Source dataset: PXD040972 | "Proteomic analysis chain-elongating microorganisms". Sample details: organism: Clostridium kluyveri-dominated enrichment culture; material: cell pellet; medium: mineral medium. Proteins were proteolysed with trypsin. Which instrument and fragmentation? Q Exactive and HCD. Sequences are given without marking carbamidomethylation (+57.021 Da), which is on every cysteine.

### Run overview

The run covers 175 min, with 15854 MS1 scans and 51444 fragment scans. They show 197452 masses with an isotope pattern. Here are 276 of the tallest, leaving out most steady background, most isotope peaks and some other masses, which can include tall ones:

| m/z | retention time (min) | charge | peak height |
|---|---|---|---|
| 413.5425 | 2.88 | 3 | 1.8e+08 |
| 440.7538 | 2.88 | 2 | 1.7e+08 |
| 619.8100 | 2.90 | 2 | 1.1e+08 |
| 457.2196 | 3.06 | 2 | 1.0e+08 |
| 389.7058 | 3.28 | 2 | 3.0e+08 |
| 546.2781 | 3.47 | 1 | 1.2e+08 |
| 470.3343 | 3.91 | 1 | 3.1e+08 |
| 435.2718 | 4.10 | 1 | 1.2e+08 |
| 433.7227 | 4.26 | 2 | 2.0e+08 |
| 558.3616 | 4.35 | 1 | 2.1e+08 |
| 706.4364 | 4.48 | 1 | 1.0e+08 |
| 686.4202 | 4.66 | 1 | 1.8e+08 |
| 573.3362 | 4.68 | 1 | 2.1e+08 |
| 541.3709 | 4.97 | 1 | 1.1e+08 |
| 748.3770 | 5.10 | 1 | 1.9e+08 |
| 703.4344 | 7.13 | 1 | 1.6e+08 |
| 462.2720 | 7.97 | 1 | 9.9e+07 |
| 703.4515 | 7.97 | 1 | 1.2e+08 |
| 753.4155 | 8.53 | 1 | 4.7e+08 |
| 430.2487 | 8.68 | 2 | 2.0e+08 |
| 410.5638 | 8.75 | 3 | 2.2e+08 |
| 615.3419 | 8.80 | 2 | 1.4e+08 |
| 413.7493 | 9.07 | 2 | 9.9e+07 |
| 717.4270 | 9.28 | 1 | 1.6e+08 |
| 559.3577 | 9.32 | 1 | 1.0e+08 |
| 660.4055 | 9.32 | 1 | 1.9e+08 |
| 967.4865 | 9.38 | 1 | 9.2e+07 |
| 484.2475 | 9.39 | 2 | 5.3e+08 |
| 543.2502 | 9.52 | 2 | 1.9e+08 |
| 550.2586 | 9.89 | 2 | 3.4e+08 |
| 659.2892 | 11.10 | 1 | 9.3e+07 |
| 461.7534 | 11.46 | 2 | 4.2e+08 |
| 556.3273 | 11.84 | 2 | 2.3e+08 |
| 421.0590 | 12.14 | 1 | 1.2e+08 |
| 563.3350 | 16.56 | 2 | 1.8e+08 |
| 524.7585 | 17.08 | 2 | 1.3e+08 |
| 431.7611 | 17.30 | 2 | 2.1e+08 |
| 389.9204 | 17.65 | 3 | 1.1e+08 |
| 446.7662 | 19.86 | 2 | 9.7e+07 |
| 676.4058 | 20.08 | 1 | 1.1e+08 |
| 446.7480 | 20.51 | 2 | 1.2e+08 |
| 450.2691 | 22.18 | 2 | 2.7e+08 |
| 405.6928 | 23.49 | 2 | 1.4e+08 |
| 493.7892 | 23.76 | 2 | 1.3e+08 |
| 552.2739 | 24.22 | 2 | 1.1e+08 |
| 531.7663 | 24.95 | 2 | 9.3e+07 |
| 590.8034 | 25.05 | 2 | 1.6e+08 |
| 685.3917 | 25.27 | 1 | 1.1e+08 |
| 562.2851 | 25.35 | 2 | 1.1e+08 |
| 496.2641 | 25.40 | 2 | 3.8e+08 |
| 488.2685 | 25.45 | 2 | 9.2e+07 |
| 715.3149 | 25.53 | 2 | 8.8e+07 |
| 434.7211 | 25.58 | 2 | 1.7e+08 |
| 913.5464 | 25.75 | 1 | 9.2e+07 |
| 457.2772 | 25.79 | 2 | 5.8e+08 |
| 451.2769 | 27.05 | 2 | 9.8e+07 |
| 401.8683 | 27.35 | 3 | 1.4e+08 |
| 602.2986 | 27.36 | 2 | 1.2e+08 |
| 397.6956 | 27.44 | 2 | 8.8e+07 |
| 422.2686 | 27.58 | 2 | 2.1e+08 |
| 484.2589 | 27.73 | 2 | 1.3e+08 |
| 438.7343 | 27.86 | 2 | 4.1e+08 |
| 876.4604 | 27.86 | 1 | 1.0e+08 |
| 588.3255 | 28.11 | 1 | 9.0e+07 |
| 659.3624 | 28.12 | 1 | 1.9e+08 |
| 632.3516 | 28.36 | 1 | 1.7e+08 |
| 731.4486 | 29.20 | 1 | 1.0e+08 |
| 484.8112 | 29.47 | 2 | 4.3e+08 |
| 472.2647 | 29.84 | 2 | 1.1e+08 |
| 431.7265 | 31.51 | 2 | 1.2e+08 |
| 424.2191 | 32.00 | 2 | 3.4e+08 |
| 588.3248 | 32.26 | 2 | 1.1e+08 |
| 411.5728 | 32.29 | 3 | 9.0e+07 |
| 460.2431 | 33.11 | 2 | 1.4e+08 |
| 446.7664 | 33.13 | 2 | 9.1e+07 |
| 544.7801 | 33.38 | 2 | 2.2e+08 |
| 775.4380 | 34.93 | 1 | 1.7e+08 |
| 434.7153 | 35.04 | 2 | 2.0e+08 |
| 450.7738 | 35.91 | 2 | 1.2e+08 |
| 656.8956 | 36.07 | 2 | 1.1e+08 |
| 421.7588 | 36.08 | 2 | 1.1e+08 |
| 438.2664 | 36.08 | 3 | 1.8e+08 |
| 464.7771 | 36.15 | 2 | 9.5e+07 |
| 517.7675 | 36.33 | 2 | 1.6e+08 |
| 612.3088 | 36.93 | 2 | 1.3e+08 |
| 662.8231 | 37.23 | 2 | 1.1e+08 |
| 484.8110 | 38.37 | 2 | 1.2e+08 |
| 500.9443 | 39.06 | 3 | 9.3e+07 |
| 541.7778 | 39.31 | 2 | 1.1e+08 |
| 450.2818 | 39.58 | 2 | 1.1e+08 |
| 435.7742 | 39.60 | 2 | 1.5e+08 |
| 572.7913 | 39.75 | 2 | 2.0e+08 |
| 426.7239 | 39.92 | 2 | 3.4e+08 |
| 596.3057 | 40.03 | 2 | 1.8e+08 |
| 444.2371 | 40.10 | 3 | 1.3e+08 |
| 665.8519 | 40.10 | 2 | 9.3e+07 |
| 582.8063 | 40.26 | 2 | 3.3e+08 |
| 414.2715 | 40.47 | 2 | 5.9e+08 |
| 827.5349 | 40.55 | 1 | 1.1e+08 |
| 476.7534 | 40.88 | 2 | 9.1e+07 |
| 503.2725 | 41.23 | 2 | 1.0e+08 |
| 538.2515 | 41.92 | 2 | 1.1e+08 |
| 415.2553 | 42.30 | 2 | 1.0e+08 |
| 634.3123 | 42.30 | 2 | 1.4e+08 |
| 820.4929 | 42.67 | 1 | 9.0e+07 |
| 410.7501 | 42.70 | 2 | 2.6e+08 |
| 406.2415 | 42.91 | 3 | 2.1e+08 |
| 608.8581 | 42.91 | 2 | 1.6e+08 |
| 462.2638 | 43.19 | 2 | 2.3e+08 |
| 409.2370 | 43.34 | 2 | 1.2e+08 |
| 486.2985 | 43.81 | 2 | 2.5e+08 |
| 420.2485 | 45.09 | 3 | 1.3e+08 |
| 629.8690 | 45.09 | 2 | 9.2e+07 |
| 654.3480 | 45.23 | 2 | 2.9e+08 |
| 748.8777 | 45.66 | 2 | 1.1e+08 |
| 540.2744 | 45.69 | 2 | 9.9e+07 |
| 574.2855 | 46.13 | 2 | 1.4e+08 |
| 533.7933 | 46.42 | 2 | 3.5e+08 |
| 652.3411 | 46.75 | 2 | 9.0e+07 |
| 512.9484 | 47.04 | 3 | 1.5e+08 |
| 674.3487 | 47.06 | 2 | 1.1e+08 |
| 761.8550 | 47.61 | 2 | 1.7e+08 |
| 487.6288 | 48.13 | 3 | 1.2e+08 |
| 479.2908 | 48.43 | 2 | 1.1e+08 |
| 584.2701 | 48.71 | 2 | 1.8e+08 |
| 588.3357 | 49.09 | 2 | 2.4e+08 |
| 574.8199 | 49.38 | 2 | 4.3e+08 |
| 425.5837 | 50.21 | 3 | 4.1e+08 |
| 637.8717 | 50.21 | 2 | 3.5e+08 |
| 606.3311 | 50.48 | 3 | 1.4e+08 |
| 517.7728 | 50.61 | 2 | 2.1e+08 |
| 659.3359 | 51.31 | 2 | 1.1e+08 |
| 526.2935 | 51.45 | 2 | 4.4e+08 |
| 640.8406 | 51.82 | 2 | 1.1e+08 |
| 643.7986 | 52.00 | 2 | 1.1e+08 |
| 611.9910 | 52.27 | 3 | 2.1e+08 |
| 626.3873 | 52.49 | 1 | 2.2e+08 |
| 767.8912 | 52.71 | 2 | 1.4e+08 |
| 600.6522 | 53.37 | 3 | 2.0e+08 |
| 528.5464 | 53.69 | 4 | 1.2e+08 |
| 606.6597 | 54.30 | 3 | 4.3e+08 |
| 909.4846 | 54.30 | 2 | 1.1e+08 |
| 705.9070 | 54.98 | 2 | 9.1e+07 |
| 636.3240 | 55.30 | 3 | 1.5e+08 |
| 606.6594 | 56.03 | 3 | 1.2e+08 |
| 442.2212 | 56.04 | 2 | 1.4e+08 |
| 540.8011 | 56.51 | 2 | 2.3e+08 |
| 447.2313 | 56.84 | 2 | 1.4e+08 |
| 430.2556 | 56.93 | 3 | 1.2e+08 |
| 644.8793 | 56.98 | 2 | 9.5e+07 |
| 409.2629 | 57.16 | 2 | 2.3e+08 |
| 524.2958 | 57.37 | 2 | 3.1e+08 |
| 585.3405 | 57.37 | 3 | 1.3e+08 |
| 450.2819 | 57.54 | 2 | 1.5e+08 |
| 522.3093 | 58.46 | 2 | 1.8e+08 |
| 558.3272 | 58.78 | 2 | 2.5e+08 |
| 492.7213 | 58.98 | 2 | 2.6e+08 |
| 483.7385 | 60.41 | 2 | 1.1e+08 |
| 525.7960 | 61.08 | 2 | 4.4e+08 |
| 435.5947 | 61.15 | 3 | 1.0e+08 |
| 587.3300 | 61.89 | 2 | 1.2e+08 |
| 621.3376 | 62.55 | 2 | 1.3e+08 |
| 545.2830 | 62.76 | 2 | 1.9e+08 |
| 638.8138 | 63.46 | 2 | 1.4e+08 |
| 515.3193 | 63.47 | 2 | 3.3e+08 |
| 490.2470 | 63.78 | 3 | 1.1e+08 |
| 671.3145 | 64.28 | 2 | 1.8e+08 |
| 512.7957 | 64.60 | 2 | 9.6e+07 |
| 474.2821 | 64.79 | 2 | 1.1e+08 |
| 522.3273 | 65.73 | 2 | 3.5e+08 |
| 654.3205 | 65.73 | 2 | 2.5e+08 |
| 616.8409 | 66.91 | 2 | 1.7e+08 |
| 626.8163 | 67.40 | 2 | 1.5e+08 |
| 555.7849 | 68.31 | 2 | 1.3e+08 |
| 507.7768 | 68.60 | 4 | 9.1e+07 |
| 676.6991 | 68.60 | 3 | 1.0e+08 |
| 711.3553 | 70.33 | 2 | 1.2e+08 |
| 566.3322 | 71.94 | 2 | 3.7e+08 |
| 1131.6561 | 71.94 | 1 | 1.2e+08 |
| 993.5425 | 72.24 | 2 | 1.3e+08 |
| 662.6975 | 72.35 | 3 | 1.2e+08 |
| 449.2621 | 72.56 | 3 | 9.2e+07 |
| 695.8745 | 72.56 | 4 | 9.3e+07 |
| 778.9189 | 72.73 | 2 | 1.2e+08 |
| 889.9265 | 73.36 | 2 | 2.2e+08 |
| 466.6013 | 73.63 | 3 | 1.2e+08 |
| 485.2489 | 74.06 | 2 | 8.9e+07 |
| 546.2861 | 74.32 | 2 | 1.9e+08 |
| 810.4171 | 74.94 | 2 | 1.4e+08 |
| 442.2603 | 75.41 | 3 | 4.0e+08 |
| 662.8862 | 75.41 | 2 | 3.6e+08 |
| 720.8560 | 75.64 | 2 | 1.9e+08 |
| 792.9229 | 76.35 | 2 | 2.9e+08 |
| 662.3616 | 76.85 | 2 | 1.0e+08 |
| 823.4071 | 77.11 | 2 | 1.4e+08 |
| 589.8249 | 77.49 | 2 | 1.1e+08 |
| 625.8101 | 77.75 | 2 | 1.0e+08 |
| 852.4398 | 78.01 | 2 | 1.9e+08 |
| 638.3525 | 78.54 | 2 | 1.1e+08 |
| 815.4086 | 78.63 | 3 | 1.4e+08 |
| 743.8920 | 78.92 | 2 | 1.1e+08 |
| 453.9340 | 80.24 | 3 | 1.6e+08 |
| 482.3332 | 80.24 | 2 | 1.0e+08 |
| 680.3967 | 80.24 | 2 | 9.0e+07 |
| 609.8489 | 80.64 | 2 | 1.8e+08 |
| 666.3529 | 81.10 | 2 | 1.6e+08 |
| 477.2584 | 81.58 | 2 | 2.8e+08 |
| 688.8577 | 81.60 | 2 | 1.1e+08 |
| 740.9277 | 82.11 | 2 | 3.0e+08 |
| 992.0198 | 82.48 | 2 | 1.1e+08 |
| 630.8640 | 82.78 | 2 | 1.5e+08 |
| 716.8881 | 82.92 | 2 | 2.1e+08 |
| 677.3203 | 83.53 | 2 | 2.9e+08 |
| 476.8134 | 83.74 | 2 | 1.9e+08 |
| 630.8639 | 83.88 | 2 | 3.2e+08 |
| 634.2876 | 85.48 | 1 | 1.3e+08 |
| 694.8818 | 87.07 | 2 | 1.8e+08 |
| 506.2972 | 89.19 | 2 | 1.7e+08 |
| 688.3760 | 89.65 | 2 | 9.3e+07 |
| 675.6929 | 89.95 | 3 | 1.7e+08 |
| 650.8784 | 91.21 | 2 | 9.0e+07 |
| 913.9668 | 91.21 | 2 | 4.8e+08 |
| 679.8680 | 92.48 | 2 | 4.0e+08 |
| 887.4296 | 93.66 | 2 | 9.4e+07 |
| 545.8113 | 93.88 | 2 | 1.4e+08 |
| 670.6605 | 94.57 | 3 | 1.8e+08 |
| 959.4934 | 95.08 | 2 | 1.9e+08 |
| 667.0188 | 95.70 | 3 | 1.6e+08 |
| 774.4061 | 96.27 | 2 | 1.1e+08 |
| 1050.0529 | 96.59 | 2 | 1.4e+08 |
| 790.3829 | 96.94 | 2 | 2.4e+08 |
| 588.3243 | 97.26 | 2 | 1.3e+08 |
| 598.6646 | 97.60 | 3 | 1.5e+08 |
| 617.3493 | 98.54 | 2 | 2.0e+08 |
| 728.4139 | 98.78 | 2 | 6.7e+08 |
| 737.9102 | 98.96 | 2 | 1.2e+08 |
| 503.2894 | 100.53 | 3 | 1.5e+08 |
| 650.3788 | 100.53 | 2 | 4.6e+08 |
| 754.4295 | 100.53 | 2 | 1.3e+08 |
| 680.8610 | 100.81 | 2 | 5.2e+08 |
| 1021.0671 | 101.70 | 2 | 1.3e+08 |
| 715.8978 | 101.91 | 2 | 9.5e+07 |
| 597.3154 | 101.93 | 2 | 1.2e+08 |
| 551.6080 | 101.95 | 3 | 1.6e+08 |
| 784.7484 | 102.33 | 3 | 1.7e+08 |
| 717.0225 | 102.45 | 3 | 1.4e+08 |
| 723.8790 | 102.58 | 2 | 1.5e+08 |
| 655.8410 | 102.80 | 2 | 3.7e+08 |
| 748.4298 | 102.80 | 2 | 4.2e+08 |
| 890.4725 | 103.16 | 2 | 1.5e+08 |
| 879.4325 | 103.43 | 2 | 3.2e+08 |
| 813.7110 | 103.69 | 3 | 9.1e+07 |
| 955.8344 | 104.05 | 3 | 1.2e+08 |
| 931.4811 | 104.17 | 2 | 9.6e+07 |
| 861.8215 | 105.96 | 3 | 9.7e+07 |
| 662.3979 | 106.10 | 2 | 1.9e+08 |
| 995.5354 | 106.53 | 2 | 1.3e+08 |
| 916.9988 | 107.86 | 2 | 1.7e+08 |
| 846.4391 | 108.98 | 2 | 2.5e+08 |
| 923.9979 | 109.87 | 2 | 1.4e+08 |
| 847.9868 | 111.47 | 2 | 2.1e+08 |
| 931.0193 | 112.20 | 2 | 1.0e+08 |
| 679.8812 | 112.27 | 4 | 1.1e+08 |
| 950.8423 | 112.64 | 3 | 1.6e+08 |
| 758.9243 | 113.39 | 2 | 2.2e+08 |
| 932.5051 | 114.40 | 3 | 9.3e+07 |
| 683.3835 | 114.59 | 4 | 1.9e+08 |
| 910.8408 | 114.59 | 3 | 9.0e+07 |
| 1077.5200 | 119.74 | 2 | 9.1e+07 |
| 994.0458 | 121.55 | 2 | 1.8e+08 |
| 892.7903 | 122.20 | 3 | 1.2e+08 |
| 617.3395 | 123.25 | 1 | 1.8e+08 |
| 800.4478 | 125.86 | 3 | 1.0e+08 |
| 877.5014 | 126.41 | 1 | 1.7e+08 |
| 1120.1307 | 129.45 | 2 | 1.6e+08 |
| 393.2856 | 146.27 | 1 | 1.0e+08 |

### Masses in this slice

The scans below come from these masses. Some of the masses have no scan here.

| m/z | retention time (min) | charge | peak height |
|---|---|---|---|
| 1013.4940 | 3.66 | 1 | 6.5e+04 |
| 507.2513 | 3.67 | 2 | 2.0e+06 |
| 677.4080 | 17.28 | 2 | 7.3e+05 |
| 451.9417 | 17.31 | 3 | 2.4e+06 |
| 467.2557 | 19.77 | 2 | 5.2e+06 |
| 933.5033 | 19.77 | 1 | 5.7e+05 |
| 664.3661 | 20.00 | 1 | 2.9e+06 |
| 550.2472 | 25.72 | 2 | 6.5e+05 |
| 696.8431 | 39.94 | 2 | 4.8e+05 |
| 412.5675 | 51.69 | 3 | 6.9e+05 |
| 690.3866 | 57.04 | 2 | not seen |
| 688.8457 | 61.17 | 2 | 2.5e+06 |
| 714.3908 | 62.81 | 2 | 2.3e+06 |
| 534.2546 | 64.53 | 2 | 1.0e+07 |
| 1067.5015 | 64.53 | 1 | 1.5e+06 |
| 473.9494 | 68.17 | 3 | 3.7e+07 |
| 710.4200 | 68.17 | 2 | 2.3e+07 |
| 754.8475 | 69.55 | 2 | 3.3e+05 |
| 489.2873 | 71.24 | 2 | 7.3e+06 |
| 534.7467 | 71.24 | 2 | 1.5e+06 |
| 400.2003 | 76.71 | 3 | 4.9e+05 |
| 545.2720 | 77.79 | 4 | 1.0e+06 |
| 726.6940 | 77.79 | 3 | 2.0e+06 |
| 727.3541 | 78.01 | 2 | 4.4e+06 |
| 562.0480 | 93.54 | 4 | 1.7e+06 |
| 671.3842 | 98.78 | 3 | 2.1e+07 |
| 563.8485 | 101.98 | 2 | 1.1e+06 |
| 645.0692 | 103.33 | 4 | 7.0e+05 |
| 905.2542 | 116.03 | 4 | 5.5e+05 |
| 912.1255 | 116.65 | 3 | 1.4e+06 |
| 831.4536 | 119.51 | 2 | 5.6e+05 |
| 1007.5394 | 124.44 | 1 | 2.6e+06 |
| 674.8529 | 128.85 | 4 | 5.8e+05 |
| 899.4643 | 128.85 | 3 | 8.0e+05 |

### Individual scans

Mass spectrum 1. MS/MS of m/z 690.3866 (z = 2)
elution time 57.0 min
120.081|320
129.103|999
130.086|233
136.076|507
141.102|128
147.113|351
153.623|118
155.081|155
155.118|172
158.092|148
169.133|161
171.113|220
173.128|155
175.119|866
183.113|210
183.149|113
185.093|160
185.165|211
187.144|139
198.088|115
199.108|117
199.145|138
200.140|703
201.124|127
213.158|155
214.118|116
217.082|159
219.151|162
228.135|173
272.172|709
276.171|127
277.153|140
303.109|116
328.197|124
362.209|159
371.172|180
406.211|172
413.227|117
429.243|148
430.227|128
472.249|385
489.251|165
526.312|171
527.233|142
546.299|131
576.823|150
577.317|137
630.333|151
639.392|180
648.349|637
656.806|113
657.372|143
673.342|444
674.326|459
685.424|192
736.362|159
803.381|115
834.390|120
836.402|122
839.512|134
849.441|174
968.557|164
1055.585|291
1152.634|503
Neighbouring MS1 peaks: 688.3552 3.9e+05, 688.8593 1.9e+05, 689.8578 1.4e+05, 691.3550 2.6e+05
Possible sequences:
  NLPSESLIITHR, probability 99%
Fragment ions: 175.119 (y_1 +R), 413.227 (y_3 +TH), 526.312 (y_4 +I), 639.392 (y_5 +I), 839.512 (y_7 +SL), 968.557 (y_8 +E), 1055.585 (y_9 +S), 1152.634 (y_10 +P), 576.823 (y_10^2+), 228.135 (b_2 +NL), 158.092 (y_1-NH3), 200.140 (a_2)

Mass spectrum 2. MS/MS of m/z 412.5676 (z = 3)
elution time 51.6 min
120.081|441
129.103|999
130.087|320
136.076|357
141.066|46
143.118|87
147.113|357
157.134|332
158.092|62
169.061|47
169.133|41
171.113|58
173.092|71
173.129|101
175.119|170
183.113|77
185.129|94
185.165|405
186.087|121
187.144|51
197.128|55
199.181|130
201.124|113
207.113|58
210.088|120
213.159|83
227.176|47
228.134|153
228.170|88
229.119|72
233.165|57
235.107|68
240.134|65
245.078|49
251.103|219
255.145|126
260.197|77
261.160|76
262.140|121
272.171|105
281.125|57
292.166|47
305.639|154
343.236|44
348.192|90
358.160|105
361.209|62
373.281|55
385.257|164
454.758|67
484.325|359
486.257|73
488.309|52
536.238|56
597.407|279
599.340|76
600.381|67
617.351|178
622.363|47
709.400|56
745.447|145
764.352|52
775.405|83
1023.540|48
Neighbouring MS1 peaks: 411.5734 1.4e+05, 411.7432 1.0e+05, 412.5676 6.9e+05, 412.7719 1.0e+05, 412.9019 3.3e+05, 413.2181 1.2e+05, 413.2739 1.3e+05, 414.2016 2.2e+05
Possible sequences:
  VIDYKEDLIK, probability 99%
Fragment ions: 147.113 (y_1 +K), 260.197 (y_2 +I), 373.281 (y_3 +L), 187.144 (y_3^2+), 488.309 (y_4 +D), 617.351 (y_5 +E), 745.447 (y_6 +K), 454.758 (y_7^2+ +Y), 1023.540 (y_8 +D), 213.159 (b_2 +VI), 129.103 (y_1-H2O), 130.087 (y_1-NH3), 599.340 (y_5-H2O), 185.165 (a_2), 358.160 (internal EDL), 486.257 (internal KEDL), 536.238 (internal DYKE), 136.076 (imm Y)

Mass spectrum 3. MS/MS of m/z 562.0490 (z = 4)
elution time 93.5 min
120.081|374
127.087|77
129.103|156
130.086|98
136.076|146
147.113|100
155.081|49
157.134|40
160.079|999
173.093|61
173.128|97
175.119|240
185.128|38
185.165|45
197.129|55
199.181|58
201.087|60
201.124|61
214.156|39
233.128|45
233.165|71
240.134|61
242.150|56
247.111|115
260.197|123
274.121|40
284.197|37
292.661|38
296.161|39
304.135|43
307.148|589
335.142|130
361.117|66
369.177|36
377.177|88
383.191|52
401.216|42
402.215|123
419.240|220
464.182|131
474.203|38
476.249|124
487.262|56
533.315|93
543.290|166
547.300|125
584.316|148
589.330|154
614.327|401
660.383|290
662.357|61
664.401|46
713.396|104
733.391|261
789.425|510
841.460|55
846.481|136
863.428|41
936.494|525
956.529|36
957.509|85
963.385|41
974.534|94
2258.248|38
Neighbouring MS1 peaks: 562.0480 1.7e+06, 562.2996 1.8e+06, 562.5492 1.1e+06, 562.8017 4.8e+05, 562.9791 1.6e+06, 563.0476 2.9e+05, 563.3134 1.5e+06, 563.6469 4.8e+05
Possible sequences: no reliable match
Some peaks fit a peptide that may have been co-isolated: KGAATNAVQIAECLIK [z=3] - 147.113 (y_1), 260.197 (y_2), 533.315 (y_4), 543.290 (b_6), 614.327 (b_7), 662.357 (y_5), 713.396 (b_8), 733.391 (y_6), 846.481 (y_7), 974.534 (y_8)

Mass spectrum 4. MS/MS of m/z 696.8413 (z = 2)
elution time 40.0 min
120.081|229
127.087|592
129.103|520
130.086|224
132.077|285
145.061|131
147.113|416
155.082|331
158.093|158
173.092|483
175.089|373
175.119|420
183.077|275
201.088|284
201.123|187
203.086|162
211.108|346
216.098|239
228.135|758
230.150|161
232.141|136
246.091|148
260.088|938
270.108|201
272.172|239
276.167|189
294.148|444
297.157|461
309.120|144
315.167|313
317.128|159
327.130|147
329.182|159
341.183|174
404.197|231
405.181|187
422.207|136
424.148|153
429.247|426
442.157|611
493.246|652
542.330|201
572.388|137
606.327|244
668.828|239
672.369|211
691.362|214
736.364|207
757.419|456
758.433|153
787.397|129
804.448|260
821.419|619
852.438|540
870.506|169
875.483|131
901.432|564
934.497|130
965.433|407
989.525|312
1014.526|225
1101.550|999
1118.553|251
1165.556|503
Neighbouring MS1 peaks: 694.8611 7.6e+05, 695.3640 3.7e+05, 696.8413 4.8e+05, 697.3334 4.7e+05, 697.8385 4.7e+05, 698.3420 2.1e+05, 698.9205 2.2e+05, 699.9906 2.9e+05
Possible sequences:
  VQSINDAM[+15.9949]EITR, probability 99%
Fragment ions: 175.119 (y_1 +R), 276.167 (y_2 +T), 736.364 (y_6), 965.433 (y_8 +ND), 1165.556 (y_10 +SI), 228.135 (b_2 +VQ), 315.167 (b_3 +S), 158.093 (y_1-NH3), 672.369 (y_6-CH4SO), 787.397 (y_7-CH4SO), 1014.526 (y_9-CH4SO), 1101.550 (y_10-CH4SO), 211.108 (b_2-NH3), 297.157 (b_3-H2O)

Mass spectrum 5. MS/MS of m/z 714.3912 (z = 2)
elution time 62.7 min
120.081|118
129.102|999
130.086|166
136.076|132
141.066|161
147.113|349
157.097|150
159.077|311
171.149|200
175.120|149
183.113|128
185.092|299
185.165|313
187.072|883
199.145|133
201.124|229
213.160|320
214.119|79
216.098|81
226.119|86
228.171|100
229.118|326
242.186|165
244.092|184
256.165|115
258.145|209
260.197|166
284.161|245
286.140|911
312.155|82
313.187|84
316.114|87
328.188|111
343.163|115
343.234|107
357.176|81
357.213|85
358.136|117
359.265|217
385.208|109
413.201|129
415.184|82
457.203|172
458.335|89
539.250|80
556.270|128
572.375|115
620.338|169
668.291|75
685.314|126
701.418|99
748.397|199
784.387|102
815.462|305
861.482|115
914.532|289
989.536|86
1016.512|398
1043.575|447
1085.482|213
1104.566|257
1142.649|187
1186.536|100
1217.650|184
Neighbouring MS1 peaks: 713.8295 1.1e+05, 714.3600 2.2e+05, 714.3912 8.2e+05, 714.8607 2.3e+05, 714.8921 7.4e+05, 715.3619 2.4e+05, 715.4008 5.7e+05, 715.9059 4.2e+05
Possible sequences:
  GEVVEVNENVVIK, probability 99%
Fragment ions: 147.113 (y_1 +K), 260.197 (y_2 +I), 359.265 (y_3 +V), 458.335 (y_4 +V), 572.375 (y_5 +N), 701.418 (y_6 +E), 815.462 (y_7 +N), 914.532 (y_8 +V), 1043.575 (y_9 +E), 1142.649 (y_10 +V), 187.072 (b_2 +GE), 286.140 (b_3 +V), 385.208 (b_4 +V), 129.102 (y_1-H2O), 130.086 (y_1-NH3), 242.186 (y_2-H2O), 159.077 (a_2), 258.145 (a_3), 357.213 (a_4), 313.187 (internal NVV), 328.188 (internal EVV), 343.163 (internal EVN), 358.136 (internal NEN), 457.203 (internal VNEN)

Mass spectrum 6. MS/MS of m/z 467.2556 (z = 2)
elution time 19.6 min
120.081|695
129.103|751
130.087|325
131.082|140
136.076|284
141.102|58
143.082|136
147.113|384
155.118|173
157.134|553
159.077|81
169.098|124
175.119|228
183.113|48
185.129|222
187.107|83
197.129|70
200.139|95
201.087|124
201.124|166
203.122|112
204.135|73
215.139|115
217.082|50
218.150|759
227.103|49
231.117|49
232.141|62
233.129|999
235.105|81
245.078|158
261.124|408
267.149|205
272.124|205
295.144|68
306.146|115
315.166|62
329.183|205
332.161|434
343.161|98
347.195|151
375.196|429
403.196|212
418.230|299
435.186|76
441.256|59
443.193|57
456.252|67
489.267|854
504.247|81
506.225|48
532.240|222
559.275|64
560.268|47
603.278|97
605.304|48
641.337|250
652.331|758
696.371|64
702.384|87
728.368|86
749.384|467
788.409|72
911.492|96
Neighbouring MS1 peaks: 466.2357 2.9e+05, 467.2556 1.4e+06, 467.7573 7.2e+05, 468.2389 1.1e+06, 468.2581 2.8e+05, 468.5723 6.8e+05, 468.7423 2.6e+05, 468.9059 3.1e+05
Possible sequences:
  LAPYAAEAK, probability 99%
Fragment ions: 147.113 (y_1 +K), 218.150 (y_2 +A), 347.195 (y_3 +E), 418.230 (y_4 +A), 489.267 (y_5 +A), 652.331 (y_6 +Y), 749.384 (y_7 +P), 375.196 (y_7^2+), 185.129 (b_2 +LA), 129.103 (y_1-H2O), 130.087 (y_1-NH3), 200.139 (y_2-H2O), 201.124 (y_2-NH3), 329.183 (y_3-H2O), 157.134 (a_2), 141.102 (internal AP-CO), 143.082 (internal AA), 169.098 (internal AP), 201.087 (internal AE), 233.129 (internal PY-CO), 261.124 (internal PY), 272.124 (internal AAE), 306.146 (internal YAA), 332.161 (internal APY), 343.161 (internal AAEA), 403.196 (internal APYA), 435.186 (internal YAAE), 532.240 (internal PYAAE), 603.278 (internal PYAAEA), 136.076 (imm Y)

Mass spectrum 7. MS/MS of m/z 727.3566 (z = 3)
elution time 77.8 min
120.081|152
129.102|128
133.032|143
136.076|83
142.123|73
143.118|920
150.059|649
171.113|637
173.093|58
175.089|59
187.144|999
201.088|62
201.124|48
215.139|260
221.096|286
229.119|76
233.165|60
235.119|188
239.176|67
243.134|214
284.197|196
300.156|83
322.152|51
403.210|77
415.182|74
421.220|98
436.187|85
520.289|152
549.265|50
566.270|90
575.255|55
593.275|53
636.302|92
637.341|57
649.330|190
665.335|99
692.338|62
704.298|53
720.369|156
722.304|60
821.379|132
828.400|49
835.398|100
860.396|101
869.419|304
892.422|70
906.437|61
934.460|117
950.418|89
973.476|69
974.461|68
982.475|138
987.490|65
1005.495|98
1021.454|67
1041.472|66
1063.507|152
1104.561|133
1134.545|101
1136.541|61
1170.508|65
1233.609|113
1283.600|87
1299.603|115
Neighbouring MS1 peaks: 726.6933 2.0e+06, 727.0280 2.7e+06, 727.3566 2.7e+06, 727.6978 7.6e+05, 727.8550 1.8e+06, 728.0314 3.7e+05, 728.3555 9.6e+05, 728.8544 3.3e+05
Possible sequences:
  TIGGLSNHVYYLSHSLCEK at M+2, probability 75%
  TIGGLSN[+0.9840]HVYYLSHSLCEK at M+1, probability 15%
A deamidated peptide is hard to tell from a heavier isotope of the unmodified one.
Fragment ions (first sequence): 436.187 (y_3 +CEK), 549.265 (y_4 +L), 636.302 (y_5 +S), 860.396 (y_7 +SH), 973.476 (y_8 +L), 1136.541 (y_9 +Y), 1299.603 (y_10 +Y), 982.475 (y_17^2+), 215.139 (b_2 +TI), 129.102 (y_1-H2O), 187.144 (a_2), 136.076 (imm Y)

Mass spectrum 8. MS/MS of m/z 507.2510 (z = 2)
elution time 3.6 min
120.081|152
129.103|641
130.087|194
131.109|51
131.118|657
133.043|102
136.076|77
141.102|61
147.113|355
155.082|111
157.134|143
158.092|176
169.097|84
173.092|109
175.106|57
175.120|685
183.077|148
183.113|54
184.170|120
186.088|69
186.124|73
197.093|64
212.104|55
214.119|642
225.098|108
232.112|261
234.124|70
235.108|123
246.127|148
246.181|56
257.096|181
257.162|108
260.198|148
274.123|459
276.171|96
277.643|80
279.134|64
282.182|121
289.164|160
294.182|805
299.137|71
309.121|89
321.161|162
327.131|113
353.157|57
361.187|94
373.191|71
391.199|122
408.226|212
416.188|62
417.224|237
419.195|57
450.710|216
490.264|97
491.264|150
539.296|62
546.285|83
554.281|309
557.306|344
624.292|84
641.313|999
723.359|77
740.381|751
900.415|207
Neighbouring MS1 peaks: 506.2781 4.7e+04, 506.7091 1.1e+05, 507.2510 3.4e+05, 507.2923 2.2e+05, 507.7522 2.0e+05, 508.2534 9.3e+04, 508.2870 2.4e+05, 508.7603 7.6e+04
Possible sequences:
  LCVSHQNR, probability 99%
Fragment ions: 175.120 (y_1 +R), 289.164 (y_2 +N), 417.224 (y_3 +Q), 554.281 (y_4 +H), 277.643 (y_4^2+), 641.313 (y_5 +S), 321.161 (y_5^2+), 740.381 (y_6 +V), 900.415 (y_7 +C), 450.710 (y_7^2+), 274.123 (b_2 +LC), 373.191 (b_3 +V), 158.092 (y_1-NH3), 624.292 (y_5-NH3), 723.359 (y_6-NH3), 246.127 (a_2), 353.157 (internal SHQ), 133.043 (imm C(cam))

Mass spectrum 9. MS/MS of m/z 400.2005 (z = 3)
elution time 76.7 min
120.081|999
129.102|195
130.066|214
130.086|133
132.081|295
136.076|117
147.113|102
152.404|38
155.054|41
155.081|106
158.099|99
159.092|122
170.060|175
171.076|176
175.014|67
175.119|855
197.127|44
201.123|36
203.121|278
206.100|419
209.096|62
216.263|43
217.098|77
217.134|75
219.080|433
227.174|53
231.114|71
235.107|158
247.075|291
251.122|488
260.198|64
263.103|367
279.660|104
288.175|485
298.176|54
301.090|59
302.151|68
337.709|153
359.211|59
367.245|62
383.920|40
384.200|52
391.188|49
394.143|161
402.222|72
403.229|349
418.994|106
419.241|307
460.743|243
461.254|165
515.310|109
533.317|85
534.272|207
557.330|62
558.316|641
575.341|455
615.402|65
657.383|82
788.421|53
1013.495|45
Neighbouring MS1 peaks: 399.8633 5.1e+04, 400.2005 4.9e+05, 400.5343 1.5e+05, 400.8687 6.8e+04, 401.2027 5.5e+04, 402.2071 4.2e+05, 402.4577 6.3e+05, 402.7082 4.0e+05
Possible sequences:
  MFDMVPFRR, probability 99%
Fragment ions: 175.119 (y_1 +R), 575.341 (y_4 +PFR), 288.175 (y_4^2+), 337.709 (y_5^2+ +V), 403.229 (y_6^2+ +M), 460.743 (y_7^2+ +D), 534.272 (y_8^2+ +F), 394.143 (b_3 +MFD), 557.330 (y_4-H2O), 558.316 (y_4-NH3), 279.660 (y_4-NH3^2+), 657.383 (y_5-NH3), 788.421 (y_6-NH3), 251.122 (a_2), 197.127 (internal VP), 203.121 (internal MV-CO), 219.080 (internal DM-CO), 231.114 (internal MV), 235.107 (internal FD-CO), 247.075 (internal DM), 263.103 (internal FD), 120.081 (imm F)

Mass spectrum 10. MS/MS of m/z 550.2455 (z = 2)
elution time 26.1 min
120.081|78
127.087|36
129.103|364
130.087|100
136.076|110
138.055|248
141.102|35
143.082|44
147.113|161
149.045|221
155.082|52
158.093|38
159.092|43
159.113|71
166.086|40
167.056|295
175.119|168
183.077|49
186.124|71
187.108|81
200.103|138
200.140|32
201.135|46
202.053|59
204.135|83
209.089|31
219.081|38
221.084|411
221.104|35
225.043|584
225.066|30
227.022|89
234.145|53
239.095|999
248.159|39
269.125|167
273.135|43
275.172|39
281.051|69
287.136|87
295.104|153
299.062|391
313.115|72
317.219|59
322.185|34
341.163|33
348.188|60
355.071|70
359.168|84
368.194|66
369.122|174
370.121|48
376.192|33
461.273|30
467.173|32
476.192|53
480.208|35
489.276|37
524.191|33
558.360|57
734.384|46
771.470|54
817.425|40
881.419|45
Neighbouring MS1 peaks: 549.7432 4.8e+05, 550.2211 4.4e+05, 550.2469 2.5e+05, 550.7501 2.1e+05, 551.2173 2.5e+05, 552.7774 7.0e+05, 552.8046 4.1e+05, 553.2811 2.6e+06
Possible sequences:
  AM[+15.9949]M[+15.9949]SWINSK, probability 90%
Fragment ions: 147.113 (y_1 +K), 234.145 (y_2 +S), 348.188 (y_3 +N), 461.273 (y_4 +I), 734.384 (y_6 +SW), 881.419 (y_7 +M[+15.9949]), 219.081 (b_2 +AM[+15.9949]), 129.103 (y_1-H2O), 130.087 (y_1-NH3), 817.425 (y_7-CH4SO), 155.082 (b_2-CH4SO), 159.092 (imm W)

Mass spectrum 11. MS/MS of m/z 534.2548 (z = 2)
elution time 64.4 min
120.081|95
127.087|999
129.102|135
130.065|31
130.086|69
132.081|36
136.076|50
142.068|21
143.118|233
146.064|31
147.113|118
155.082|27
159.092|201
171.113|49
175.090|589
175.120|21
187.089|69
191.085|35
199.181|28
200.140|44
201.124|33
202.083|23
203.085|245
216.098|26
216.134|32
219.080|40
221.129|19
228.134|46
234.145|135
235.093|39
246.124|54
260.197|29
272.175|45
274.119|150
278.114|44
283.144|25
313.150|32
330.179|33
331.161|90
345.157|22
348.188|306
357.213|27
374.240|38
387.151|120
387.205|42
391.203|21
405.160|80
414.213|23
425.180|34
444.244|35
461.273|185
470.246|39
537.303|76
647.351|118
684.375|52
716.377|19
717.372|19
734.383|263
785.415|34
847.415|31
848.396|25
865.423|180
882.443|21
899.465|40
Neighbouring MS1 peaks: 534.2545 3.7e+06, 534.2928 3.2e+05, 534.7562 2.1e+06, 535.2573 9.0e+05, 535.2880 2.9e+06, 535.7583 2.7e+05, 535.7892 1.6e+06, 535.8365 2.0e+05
Relative to scan 10, the neutral mass is about 31.98 Da lighter. The peaks in common include that scan's y_1, y_2, y_3, y_4 and y_6.
Possible sequences:
  AMMSWINSK, probability 99%
Fragment ions: 147.113 (y_1 +K), 234.145 (y_2 +S), 348.188 (y_3 +N), 461.273 (y_4 +I), 647.351 (y_5 +W), 734.383 (y_6 +S), 865.423 (y_7 +M), 203.085 (b_2 +AM), 129.102 (y_1-H2O), 130.086 (y_1-NH3), 216.134 (y_2-H2O), 330.179 (y_3-H2O), 331.161 (y_3-NH3), 444.244 (y_4-NH3), 716.377 (y_6-H2O), 847.415 (y_7-H2O), 848.396 (y_7-NH3), 175.090 (a_2), 191.085 (internal MS-CO), 200.140 (internal IN-CO), 202.083 (internal NS), 219.080 (internal MS), 228.134 (internal IN), 246.124 (internal SW-CO), 274.119 (internal SW), 387.151 (internal MSW-H2O), 387.205 (internal SWI), 405.160 (internal MSW), 414.213 (internal WIN), 159.092 (imm W)

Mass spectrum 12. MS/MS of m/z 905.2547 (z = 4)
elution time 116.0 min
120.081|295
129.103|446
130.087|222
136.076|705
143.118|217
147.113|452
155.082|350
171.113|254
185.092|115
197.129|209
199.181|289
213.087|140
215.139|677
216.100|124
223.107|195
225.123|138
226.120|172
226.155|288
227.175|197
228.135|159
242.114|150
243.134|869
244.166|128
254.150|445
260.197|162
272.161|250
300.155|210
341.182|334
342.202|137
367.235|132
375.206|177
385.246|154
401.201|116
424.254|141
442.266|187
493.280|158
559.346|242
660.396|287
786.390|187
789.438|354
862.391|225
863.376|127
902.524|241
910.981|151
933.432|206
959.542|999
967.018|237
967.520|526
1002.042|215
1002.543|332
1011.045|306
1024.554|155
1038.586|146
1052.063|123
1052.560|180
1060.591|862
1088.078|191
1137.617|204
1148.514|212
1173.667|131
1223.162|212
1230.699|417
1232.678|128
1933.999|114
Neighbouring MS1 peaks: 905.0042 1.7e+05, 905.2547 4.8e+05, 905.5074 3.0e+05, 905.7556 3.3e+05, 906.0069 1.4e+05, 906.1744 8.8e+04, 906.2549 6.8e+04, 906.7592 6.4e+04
Possible sequences:
  ELVPDKIDEGIRPVCVISPGVLGITGIETGEIIK at M+1, probability 99%
Fragment ions: 147.113 (y_1 +K), 260.197 (y_2 +I), 559.346 (y_5 +GEI), 660.396 (y_6 +T), 789.438 (y_7 +E), 902.524 (y_8 +I), 959.542 (y_9 +G), 1060.591 (y_10 +T), 1173.667 (y_11 +I), 1230.699 (y_12 +G), 243.134 (b_2 +EL), 342.202 (b_3 +V), 910.981 (b_16^2+), 967.520 (b_17^2+ +I), 1011.045 (b_18^2+ +S), 1088.078 (b_20^2+ +PG), 1137.617 (b_21^2+ +V), 129.103 (y_1-H2O), 130.087 (y_1-NH3), 225.123 (b_2-H2O), 1002.042 (b_18-H2O^2+), 1002.543 (b_18-NH3^2+), 215.139 (a_2), 143.118 (internal GI-CO), 155.082 (internal PG), 171.113 (internal GI), 185.092 (internal SP), 197.129 (internal VP), 199.181 (internal II-CO), 213.087 (internal PD), 227.175 (internal II), 242.114 (internal SPG), 254.150 (internal PGV), 272.161 (internal GIT), 300.155 (internal EGI), 341.182 (internal PDK), 367.235 (internal PGVL), 385.246 (internal LGIT), 401.201 (internal TGIE), 424.254 (internal PGVLG)

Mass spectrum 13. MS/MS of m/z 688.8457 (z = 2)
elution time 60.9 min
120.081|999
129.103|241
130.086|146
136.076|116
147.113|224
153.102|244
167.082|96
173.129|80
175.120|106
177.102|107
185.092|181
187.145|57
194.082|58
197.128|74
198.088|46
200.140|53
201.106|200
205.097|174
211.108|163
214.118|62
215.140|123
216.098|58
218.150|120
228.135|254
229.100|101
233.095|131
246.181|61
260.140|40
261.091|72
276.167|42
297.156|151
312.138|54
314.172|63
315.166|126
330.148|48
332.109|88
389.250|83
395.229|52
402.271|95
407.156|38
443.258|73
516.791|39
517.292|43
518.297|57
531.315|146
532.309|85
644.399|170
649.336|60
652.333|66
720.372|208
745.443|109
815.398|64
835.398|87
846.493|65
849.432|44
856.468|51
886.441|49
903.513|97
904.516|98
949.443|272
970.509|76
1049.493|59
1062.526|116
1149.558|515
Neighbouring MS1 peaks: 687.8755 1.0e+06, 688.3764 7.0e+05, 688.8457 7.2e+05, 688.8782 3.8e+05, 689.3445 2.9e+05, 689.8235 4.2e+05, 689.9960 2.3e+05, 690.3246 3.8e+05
Compared with scan 4, this peptide measures about 15.99 Da lighter. The peaks in common include scan 4's b_2, b_3, y_1 and y_2. Shifted by that mass: scan 4's y_6 to 720.372, y_8 to 949.443, y_10 to 1149.558.
Possible sequences:
  VQSINDAMEITR, probability 99%
Fragment ions: 175.120 (y_1 +R), 276.167 (y_2 +T), 389.250 (y_3 +I), 518.297 (y_4 +E), 649.336 (y_5 +M), 720.372 (y_6 +A), 835.398 (y_7 +D), 949.443 (y_8 +N), 1062.526 (y_9 +I), 1149.558 (y_10 +S), 228.135 (b_2 +VQ), 315.166 (b_3 +S), 211.108 (b_2-NH3), 297.156 (b_3-H2O), 200.140 (a_2)

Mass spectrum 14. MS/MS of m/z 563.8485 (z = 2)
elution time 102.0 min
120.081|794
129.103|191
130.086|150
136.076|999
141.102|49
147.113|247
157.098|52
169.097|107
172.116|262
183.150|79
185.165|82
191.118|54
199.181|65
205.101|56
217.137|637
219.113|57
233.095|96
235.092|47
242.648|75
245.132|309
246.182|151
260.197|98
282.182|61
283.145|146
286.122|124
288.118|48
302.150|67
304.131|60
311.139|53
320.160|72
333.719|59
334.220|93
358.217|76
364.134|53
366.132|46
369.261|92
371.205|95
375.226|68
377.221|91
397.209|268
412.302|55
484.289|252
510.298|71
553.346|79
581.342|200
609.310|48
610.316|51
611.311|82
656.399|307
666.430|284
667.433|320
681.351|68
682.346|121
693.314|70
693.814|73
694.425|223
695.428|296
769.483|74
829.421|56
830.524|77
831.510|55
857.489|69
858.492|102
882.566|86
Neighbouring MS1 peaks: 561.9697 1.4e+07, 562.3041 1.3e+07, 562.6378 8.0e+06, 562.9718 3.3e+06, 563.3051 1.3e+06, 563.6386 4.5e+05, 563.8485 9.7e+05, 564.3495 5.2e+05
Possible sequences:
  MIILPAIDLK, probability 99%
Fragment ions: 147.113 (y_1 +K), 260.197 (y_2 +L), 375.226 (y_3 +D), 656.399 (y_6 +PAI), 769.483 (y_7 +L), 882.566 (y_8 +I), 245.132 (b_2 +MI), 358.217 (b_3 +I), 129.103 (y_1-H2O), 130.086 (y_1-NH3), 217.137 (a_2), 282.182 (internal LPA), 397.209 (internal PAID)

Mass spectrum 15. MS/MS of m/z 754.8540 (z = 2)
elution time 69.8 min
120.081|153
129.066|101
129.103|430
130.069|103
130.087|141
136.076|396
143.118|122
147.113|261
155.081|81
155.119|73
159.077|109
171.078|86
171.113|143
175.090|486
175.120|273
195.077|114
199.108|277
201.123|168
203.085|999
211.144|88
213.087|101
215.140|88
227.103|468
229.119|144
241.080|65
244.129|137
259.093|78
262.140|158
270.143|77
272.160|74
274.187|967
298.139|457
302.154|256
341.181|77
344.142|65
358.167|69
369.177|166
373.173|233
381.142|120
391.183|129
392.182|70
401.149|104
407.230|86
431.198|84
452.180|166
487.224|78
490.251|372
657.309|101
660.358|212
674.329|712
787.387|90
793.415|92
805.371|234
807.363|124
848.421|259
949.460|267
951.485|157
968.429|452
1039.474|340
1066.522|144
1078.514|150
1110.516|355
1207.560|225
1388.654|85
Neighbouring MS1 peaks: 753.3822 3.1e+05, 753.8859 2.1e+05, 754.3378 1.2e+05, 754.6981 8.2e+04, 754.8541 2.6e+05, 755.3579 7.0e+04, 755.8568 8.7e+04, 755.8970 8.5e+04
Possible sequences:
  MAVEETGMGIVEDK, probability 99%
Fragment ions: 147.113 (y_1 +K), 262.140 (y_2 +D), 391.183 (y_3 +E), 490.251 (y_4 +V), 660.358 (y_6 +GI), 848.421 (y_8 +GM), 949.460 (y_9 +T), 1078.514 (y_10 +E), 1207.560 (y_11 +E), 203.085 (b_2 +MA), 302.154 (b_3 +V), 431.198 (b_4 +E), 129.103 (y_1-H2O), 130.087 (y_1-NH3), 244.129 (y_2-H2O), 373.173 (y_3-H2O), 175.090 (a_2)

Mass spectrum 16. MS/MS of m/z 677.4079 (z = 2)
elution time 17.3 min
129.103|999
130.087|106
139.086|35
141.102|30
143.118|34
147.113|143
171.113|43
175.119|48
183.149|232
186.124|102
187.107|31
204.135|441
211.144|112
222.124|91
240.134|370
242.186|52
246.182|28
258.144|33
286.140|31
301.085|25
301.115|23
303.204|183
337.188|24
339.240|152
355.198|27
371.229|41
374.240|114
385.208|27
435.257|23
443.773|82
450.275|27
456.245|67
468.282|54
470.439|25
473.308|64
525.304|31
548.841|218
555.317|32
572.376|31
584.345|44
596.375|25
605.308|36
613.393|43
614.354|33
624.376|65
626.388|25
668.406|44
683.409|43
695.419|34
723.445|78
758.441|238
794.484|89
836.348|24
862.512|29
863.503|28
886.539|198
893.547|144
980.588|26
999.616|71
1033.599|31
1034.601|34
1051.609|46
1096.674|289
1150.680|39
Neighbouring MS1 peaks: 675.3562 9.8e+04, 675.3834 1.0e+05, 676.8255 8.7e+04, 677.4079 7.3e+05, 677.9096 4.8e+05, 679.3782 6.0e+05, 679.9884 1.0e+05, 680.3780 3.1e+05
Possible sequences:
  KEIPSAQIILNK, probability 95%
Fragment ions: 147.113 (y_1 +K), 374.240 (y_3 +LN), 886.539 (y_8), 443.773 (y_8^2+), 1096.674 (y_10 +IP), 548.841 (y_10^2+), 258.144 (b_2 +KE), 371.229 (b_3 +I), 468.282 (b_4 +P), 555.317 (b_5 +S), 980.588 (b_9), 129.103 (y_1-H2O), 130.087 (y_1-NH3), 435.257 (y_8-NH3^2+), 240.134 (b_2-H2O), 450.275 (b_4-H2O), 668.406 (prec-H2O^2+)

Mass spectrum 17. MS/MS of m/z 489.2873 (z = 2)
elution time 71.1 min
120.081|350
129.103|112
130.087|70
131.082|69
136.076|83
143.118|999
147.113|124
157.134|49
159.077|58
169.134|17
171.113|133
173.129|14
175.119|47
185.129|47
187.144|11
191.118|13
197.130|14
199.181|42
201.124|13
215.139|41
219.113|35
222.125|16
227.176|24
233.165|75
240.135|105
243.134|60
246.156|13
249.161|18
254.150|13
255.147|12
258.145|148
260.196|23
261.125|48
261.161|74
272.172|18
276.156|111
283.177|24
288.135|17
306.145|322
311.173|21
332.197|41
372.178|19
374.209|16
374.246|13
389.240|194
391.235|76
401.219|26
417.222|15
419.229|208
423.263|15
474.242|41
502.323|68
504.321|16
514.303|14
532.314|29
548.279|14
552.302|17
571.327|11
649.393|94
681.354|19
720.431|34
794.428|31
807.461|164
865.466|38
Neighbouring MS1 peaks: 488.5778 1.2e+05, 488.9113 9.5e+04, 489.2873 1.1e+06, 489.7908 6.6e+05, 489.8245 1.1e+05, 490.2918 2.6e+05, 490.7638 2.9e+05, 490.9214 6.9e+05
Possible sequences:
  GISAFIIEK, probability 99%
Fragment ions: 147.113 (y_1 +K), 276.156 (y_2 +E), 389.240 (y_3 +I), 502.323 (y_4 +I), 649.393 (y_5 +F), 720.431 (y_6 +A), 807.461 (y_7 +S), 171.113 (b_2 +GI), 258.145 (b_3 +S), 129.103 (y_1-H2O), 130.087 (y_1-NH3), 240.135 (b_3-H2O), 311.173 (b_4-H2O), 571.327 (b_6-H2O), 143.118 (a_2), 131.082 (internal SA-CO), 159.077 (internal SA), 173.129 (internal IS-CO), 191.118 (internal AF-CO), 199.181 (internal II-CO), 201.124 (internal IS), 215.139 (internal IE-CO), 219.113 (internal AF), 227.176 (internal II), 233.165 (internal FI-CO), 243.134 (internal IE), 261.161 (internal FI), 288.135 (internal SAF-H2O), 306.145 (internal SAF), 332.197 (internal AFI), 374.246 (internal FII), 419.229 (internal ISAF), 120.081 (imm F)

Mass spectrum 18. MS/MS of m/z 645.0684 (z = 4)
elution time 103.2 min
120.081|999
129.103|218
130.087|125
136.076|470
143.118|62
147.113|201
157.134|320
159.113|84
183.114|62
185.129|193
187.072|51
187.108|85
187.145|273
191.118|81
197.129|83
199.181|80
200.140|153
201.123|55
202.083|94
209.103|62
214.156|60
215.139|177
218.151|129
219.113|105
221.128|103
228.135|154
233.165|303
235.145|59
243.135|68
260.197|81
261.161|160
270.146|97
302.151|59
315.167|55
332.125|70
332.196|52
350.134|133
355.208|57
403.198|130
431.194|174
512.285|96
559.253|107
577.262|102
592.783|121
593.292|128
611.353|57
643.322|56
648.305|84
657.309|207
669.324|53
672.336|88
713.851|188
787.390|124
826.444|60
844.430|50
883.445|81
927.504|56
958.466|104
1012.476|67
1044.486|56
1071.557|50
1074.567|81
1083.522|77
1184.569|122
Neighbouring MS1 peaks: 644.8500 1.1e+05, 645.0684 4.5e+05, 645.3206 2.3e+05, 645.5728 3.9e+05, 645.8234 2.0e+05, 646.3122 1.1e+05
Possible sequences:
  EGYVQISNIFLETAENEREHAK, probability 99%
Fragment ions: 147.113 (y_1 +K), 218.151 (y_2 +A), 355.208 (y_3 +H), 883.445 (y_7), 1012.476 (y_8 +E), 1083.522 (y_9 +A), 1184.569 (y_10 +T), 592.783 (y_10^2+), 657.309 (y_11^2+ +E), 713.851 (y_12^2+ +L), 787.390 (y_13^2+ +F), 187.072 (b_2 +EG), 350.134 (b_3 +Y), 577.262 (b_5 +VQ), 129.103 (y_1-H2O), 130.087 (y_1-NH3), 200.140 (y_2-H2O), 201.123 (y_2-NH3), 648.305 (y_11-H2O^2+), 332.125 (b_3-H2O), 431.194 (b_4-H2O), 559.253 (b_5-H2O), 672.336 (b_6-H2O), 202.083 (internal SN), 209.103 (internal HA), 215.139 (internal LE-CO), 228.135 (internal VQ), 233.165 (internal IF-CO), 243.135 (internal LE), 261.161 (internal IF), 315.167 (internal ISN), 120.081 (imm F), 136.076 (imm Y)

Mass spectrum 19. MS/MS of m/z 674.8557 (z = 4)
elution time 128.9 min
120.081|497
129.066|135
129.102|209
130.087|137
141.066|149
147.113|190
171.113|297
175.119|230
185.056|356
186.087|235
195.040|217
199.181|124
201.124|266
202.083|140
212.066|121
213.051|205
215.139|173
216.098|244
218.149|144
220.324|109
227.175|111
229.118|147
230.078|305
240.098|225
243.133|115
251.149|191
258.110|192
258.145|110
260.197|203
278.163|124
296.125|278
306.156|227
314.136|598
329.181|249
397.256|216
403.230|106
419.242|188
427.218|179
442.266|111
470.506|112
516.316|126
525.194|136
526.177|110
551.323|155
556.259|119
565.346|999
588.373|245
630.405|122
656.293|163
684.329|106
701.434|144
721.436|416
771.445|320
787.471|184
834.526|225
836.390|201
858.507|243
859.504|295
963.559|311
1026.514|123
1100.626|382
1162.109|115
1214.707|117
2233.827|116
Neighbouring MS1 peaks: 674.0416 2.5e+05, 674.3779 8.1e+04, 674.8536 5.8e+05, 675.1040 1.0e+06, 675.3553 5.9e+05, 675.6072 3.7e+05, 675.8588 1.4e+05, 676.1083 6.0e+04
Possible sequences:
  DNPTDLEQEITNIIHEIGVPAHIK, probability 90%
Fragment ions: 147.113 (y_1 +K), 260.197 (y_2 +I), 397.256 (y_3 +H), 565.346 (y_5 +PA), 721.436 (y_7 +GV), 834.526 (y_8 +I), 963.559 (y_9 +E), 1100.626 (y_10 +H), 771.445 (y_14^2+), 230.078 (b_2 +DN), 656.293 (b_6), 129.102 (y_1-H2O), 130.087 (y_1-NH3), 212.066 (b_2-H2O), 213.051 (b_2-NH3), 525.194 (b_5-H2O), 526.177 (b_5-NH3), 202.083 (a_2), 296.125 (internal PTD-H2O), 306.156 (internal PAH), 314.136 (internal PTD), 329.181 (internal ITN), 419.242 (internal PAHI), 427.218 (internal PTDL), 442.266 (internal ITNI), 556.259 (internal PTDLE)

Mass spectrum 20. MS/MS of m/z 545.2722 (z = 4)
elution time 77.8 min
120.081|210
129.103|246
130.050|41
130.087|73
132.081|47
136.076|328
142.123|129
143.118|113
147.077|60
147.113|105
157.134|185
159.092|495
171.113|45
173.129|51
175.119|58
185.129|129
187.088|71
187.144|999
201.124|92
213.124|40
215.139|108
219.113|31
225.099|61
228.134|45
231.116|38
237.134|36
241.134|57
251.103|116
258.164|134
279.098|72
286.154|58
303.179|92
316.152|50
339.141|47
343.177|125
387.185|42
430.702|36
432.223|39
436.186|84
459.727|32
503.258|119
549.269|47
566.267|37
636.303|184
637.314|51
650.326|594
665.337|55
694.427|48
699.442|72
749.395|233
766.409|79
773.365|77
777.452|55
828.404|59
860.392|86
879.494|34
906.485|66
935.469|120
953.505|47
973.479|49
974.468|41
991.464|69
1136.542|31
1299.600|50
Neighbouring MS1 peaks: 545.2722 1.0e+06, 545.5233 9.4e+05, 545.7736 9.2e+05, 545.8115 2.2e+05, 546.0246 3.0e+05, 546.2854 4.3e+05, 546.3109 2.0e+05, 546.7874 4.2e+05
Possible sequences:
  TIGGLSNHVYYLSHSLCEK, probability 99%
Fragment ions: 147.113 (y_1 +K), 436.186 (y_3 +CE), 549.269 (y_4 +L), 636.303 (y_5 +S), 773.365 (y_6 +H), 387.185 (y_6^2+), 860.392 (y_7 +S), 430.702 (y_7^2+), 973.479 (y_8 +L), 1136.542 (y_9 +Y), 1299.600 (y_10 +Y), 215.139 (b_2 +TI), 129.103 (y_1-H2O), 130.087 (y_1-NH3), 187.144 (a_2), 228.134 (internal IGG), 339.141 (internal SNH), 136.076 (imm Y)

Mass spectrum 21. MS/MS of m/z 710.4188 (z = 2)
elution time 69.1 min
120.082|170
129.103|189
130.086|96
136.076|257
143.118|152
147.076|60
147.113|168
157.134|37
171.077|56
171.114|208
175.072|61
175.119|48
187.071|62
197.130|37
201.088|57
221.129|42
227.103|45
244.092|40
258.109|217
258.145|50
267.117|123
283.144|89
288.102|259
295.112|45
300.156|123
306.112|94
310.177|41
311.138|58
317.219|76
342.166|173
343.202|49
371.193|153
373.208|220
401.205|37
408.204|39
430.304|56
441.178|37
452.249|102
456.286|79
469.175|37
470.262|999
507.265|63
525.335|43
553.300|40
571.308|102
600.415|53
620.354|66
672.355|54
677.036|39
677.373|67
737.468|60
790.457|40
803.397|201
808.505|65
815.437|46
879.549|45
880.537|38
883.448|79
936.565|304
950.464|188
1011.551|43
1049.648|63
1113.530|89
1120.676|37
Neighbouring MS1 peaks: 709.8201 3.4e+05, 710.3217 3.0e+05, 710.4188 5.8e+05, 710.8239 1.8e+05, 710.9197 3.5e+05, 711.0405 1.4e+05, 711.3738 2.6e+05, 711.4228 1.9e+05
Possible sequences:
  IGEAIGAAHAVIGLK, probability 99%
Fragment ions: 147.113 (y_1 +K), 317.219 (y_3 +GL), 430.304 (y_4 +I), 600.415 (y_6 +AV), 737.468 (y_7 +H), 808.505 (y_8 +A), 879.549 (y_9 +A), 936.565 (y_10 +G), 1049.648 (y_11 +I), 171.114 (b_2 +IG), 300.156 (b_3 +E), 371.193 (b_4 +A), 129.103 (y_1-H2O), 130.086 (y_1-NH3), 143.118 (a_2), 258.109 (internal GEA)
Apparently also in the isolation window: SSMYFMTTPPEK [z=2] - 175.072 (b_2), 306.112 (b_3), 373.208 (y_3), 469.175 (b_4), 470.262 (y_4), 571.308 (y_5), 672.355 (y_6), 803.397 (y_7), 950.464 (y_8), 1113.530 (y_9)

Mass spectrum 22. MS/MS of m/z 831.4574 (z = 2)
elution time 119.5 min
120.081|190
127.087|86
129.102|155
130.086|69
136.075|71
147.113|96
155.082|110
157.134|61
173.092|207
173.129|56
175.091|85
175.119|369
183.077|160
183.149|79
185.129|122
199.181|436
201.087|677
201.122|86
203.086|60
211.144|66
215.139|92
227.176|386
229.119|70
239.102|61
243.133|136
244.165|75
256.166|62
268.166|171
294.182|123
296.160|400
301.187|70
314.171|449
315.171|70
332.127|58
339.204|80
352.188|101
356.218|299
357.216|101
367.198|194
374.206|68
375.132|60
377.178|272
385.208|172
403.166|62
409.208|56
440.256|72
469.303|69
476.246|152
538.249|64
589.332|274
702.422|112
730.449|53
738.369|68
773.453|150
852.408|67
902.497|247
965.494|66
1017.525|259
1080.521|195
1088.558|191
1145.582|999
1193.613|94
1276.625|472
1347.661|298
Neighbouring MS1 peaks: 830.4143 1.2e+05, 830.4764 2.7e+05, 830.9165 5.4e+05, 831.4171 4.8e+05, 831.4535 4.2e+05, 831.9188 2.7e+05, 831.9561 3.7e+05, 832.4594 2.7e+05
Possible sequences:
  ILELLDINSLEDFK, probability 99%
Fragment ions: 147.113 (y_1 +K), 294.182 (y_2 +F), 409.208 (y_3 +D), 538.249 (y_4 +E), 738.369 (y_6 +SL), 852.408 (y_7 +N), 965.494 (y_8 +I), 1080.521 (y_9 +D), 1193.613 (y_10 +L), 227.176 (b_2 +IL), 356.218 (b_3 +E), 469.303 (b_4 +L), 129.102 (y_1-H2O), 130.086 (y_1-NH3), 199.181 (a_2), 120.081 (imm F)
Apparently also in the isolation window: EALAMGADEAILVSDR [z=2] - 175.119 (y_1), 201.087 (b_2), 314.171 (b_3), 377.178 (y_3), 385.208 (b_4), 476.246 (y_4), 589.332 (y_5), 773.453 (y_7), 902.497 (y_8), 1017.525 (y_9), 1088.558 (y_10), 1145.582 (y_11), 1276.625 (y_12), 1347.661 (y_13)

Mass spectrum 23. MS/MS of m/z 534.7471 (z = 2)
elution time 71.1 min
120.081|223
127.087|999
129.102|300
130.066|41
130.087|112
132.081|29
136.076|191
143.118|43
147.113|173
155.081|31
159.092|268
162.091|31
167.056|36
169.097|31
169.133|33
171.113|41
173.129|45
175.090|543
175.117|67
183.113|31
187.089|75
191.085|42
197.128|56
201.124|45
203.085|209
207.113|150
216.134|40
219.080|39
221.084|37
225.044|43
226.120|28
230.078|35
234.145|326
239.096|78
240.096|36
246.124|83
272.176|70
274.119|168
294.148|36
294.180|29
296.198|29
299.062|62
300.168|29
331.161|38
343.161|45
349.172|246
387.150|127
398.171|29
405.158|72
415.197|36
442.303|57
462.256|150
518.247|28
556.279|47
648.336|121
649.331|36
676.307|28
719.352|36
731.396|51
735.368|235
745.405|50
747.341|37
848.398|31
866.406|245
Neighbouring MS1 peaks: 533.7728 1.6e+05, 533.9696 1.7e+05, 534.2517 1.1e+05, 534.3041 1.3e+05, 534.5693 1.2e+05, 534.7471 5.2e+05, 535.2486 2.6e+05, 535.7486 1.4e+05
Against scan 11, the neutral mass is about 0.98 Da heavier. Recurring here: scan 11's b_2, y_1 and y_2. Shifted by that mass: scan 11's y_3 to 349.172, y_4 to 462.256, y_5 to 648.336, y_6 to 735.368, y_7 to 866.406.
Possible sequences:
  AMMSWIN[+0.9840]SK, probability 99%
Fragment ions: 147.113 (y_1 +K), 234.145 (y_2 +S), 349.172 (y_3 +N[+0.9840]), 462.256 (y_4 +I), 648.336 (y_5 +W), 735.368 (y_6 +S), 866.406 (y_7 +M), 203.085 (b_2 +AM), 129.102 (y_1-H2O), 130.087 (y_1-NH3), 216.134 (y_2-H2O), 331.161 (y_3-H2O), 848.398 (y_7-H2O), 175.090 (a_2), 191.085 (internal MS-CO), 219.080 (internal MS), 246.124 (internal SW-CO), 274.119 (internal SW), 387.150 (internal MSW-H2O), 405.158 (internal MSW), 415.197 (internal WIN[+0.9840]), 518.247 (internal MSWI), 159.092 (imm W)

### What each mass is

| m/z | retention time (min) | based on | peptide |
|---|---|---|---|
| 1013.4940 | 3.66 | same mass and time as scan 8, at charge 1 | LCVSHQNR |
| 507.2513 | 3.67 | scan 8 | LCVSHQNR |
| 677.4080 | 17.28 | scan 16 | KEIPSAQIILNK |
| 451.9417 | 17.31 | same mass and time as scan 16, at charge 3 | KEIPSAQIILNK |
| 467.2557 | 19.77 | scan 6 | LAPYAAEAK |
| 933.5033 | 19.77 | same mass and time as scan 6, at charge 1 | LAPYAAEAK |
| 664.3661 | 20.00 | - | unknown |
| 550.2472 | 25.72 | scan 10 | AM[+15.9949]M[+15.9949]SWINSK |
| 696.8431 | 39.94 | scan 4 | VQSINDAM[+15.9949]EITR |
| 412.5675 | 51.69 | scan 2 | VIDYKEDLIK |
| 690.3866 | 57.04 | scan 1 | NLPSESLIITHR |
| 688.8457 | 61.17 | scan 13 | VQSINDAMEITR |
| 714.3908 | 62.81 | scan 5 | GEVVEVNENVVIK |
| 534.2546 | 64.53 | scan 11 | AMMSWINSK |
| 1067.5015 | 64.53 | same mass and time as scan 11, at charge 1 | AMMSWINSK |
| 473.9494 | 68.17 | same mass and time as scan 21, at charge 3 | IGEAIGAAHAVIGLK |
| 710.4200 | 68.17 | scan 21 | IGEAIGAAHAVIGLK |
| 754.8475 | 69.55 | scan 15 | MAVEETGMGIVEDK |
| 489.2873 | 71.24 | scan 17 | GISAFIIEK |
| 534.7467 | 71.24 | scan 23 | AMMSWIN[+0.9840]SK |
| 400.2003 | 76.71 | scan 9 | MFDMVPFRR |
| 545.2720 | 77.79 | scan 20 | TIGGLSNHVYYLSHSLCEK |
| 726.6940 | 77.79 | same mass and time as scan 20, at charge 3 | TIGGLSNHVYYLSHSLCEK |
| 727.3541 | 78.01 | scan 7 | TIGGLSNHVYYLSHSLCEK at M+2 (uncertain) |
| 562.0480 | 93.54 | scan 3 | unknown |
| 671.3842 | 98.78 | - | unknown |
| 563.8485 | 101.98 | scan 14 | MIILPAIDLK |
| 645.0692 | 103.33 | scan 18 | EGYVQISNIFLETAENEREHAK |
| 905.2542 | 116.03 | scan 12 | ELVPDKIDEGIRPVCVISPGVLGITGIETGEIIK at M+1 |
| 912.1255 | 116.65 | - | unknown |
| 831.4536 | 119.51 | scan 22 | ILELLDINSLEDFK |
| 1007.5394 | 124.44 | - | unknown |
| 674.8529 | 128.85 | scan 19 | DNPTDLEQEITNIIHEIGVPAHIK |
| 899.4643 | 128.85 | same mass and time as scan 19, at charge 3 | DNPTDLEQEITNIIHEIGVPAHIK |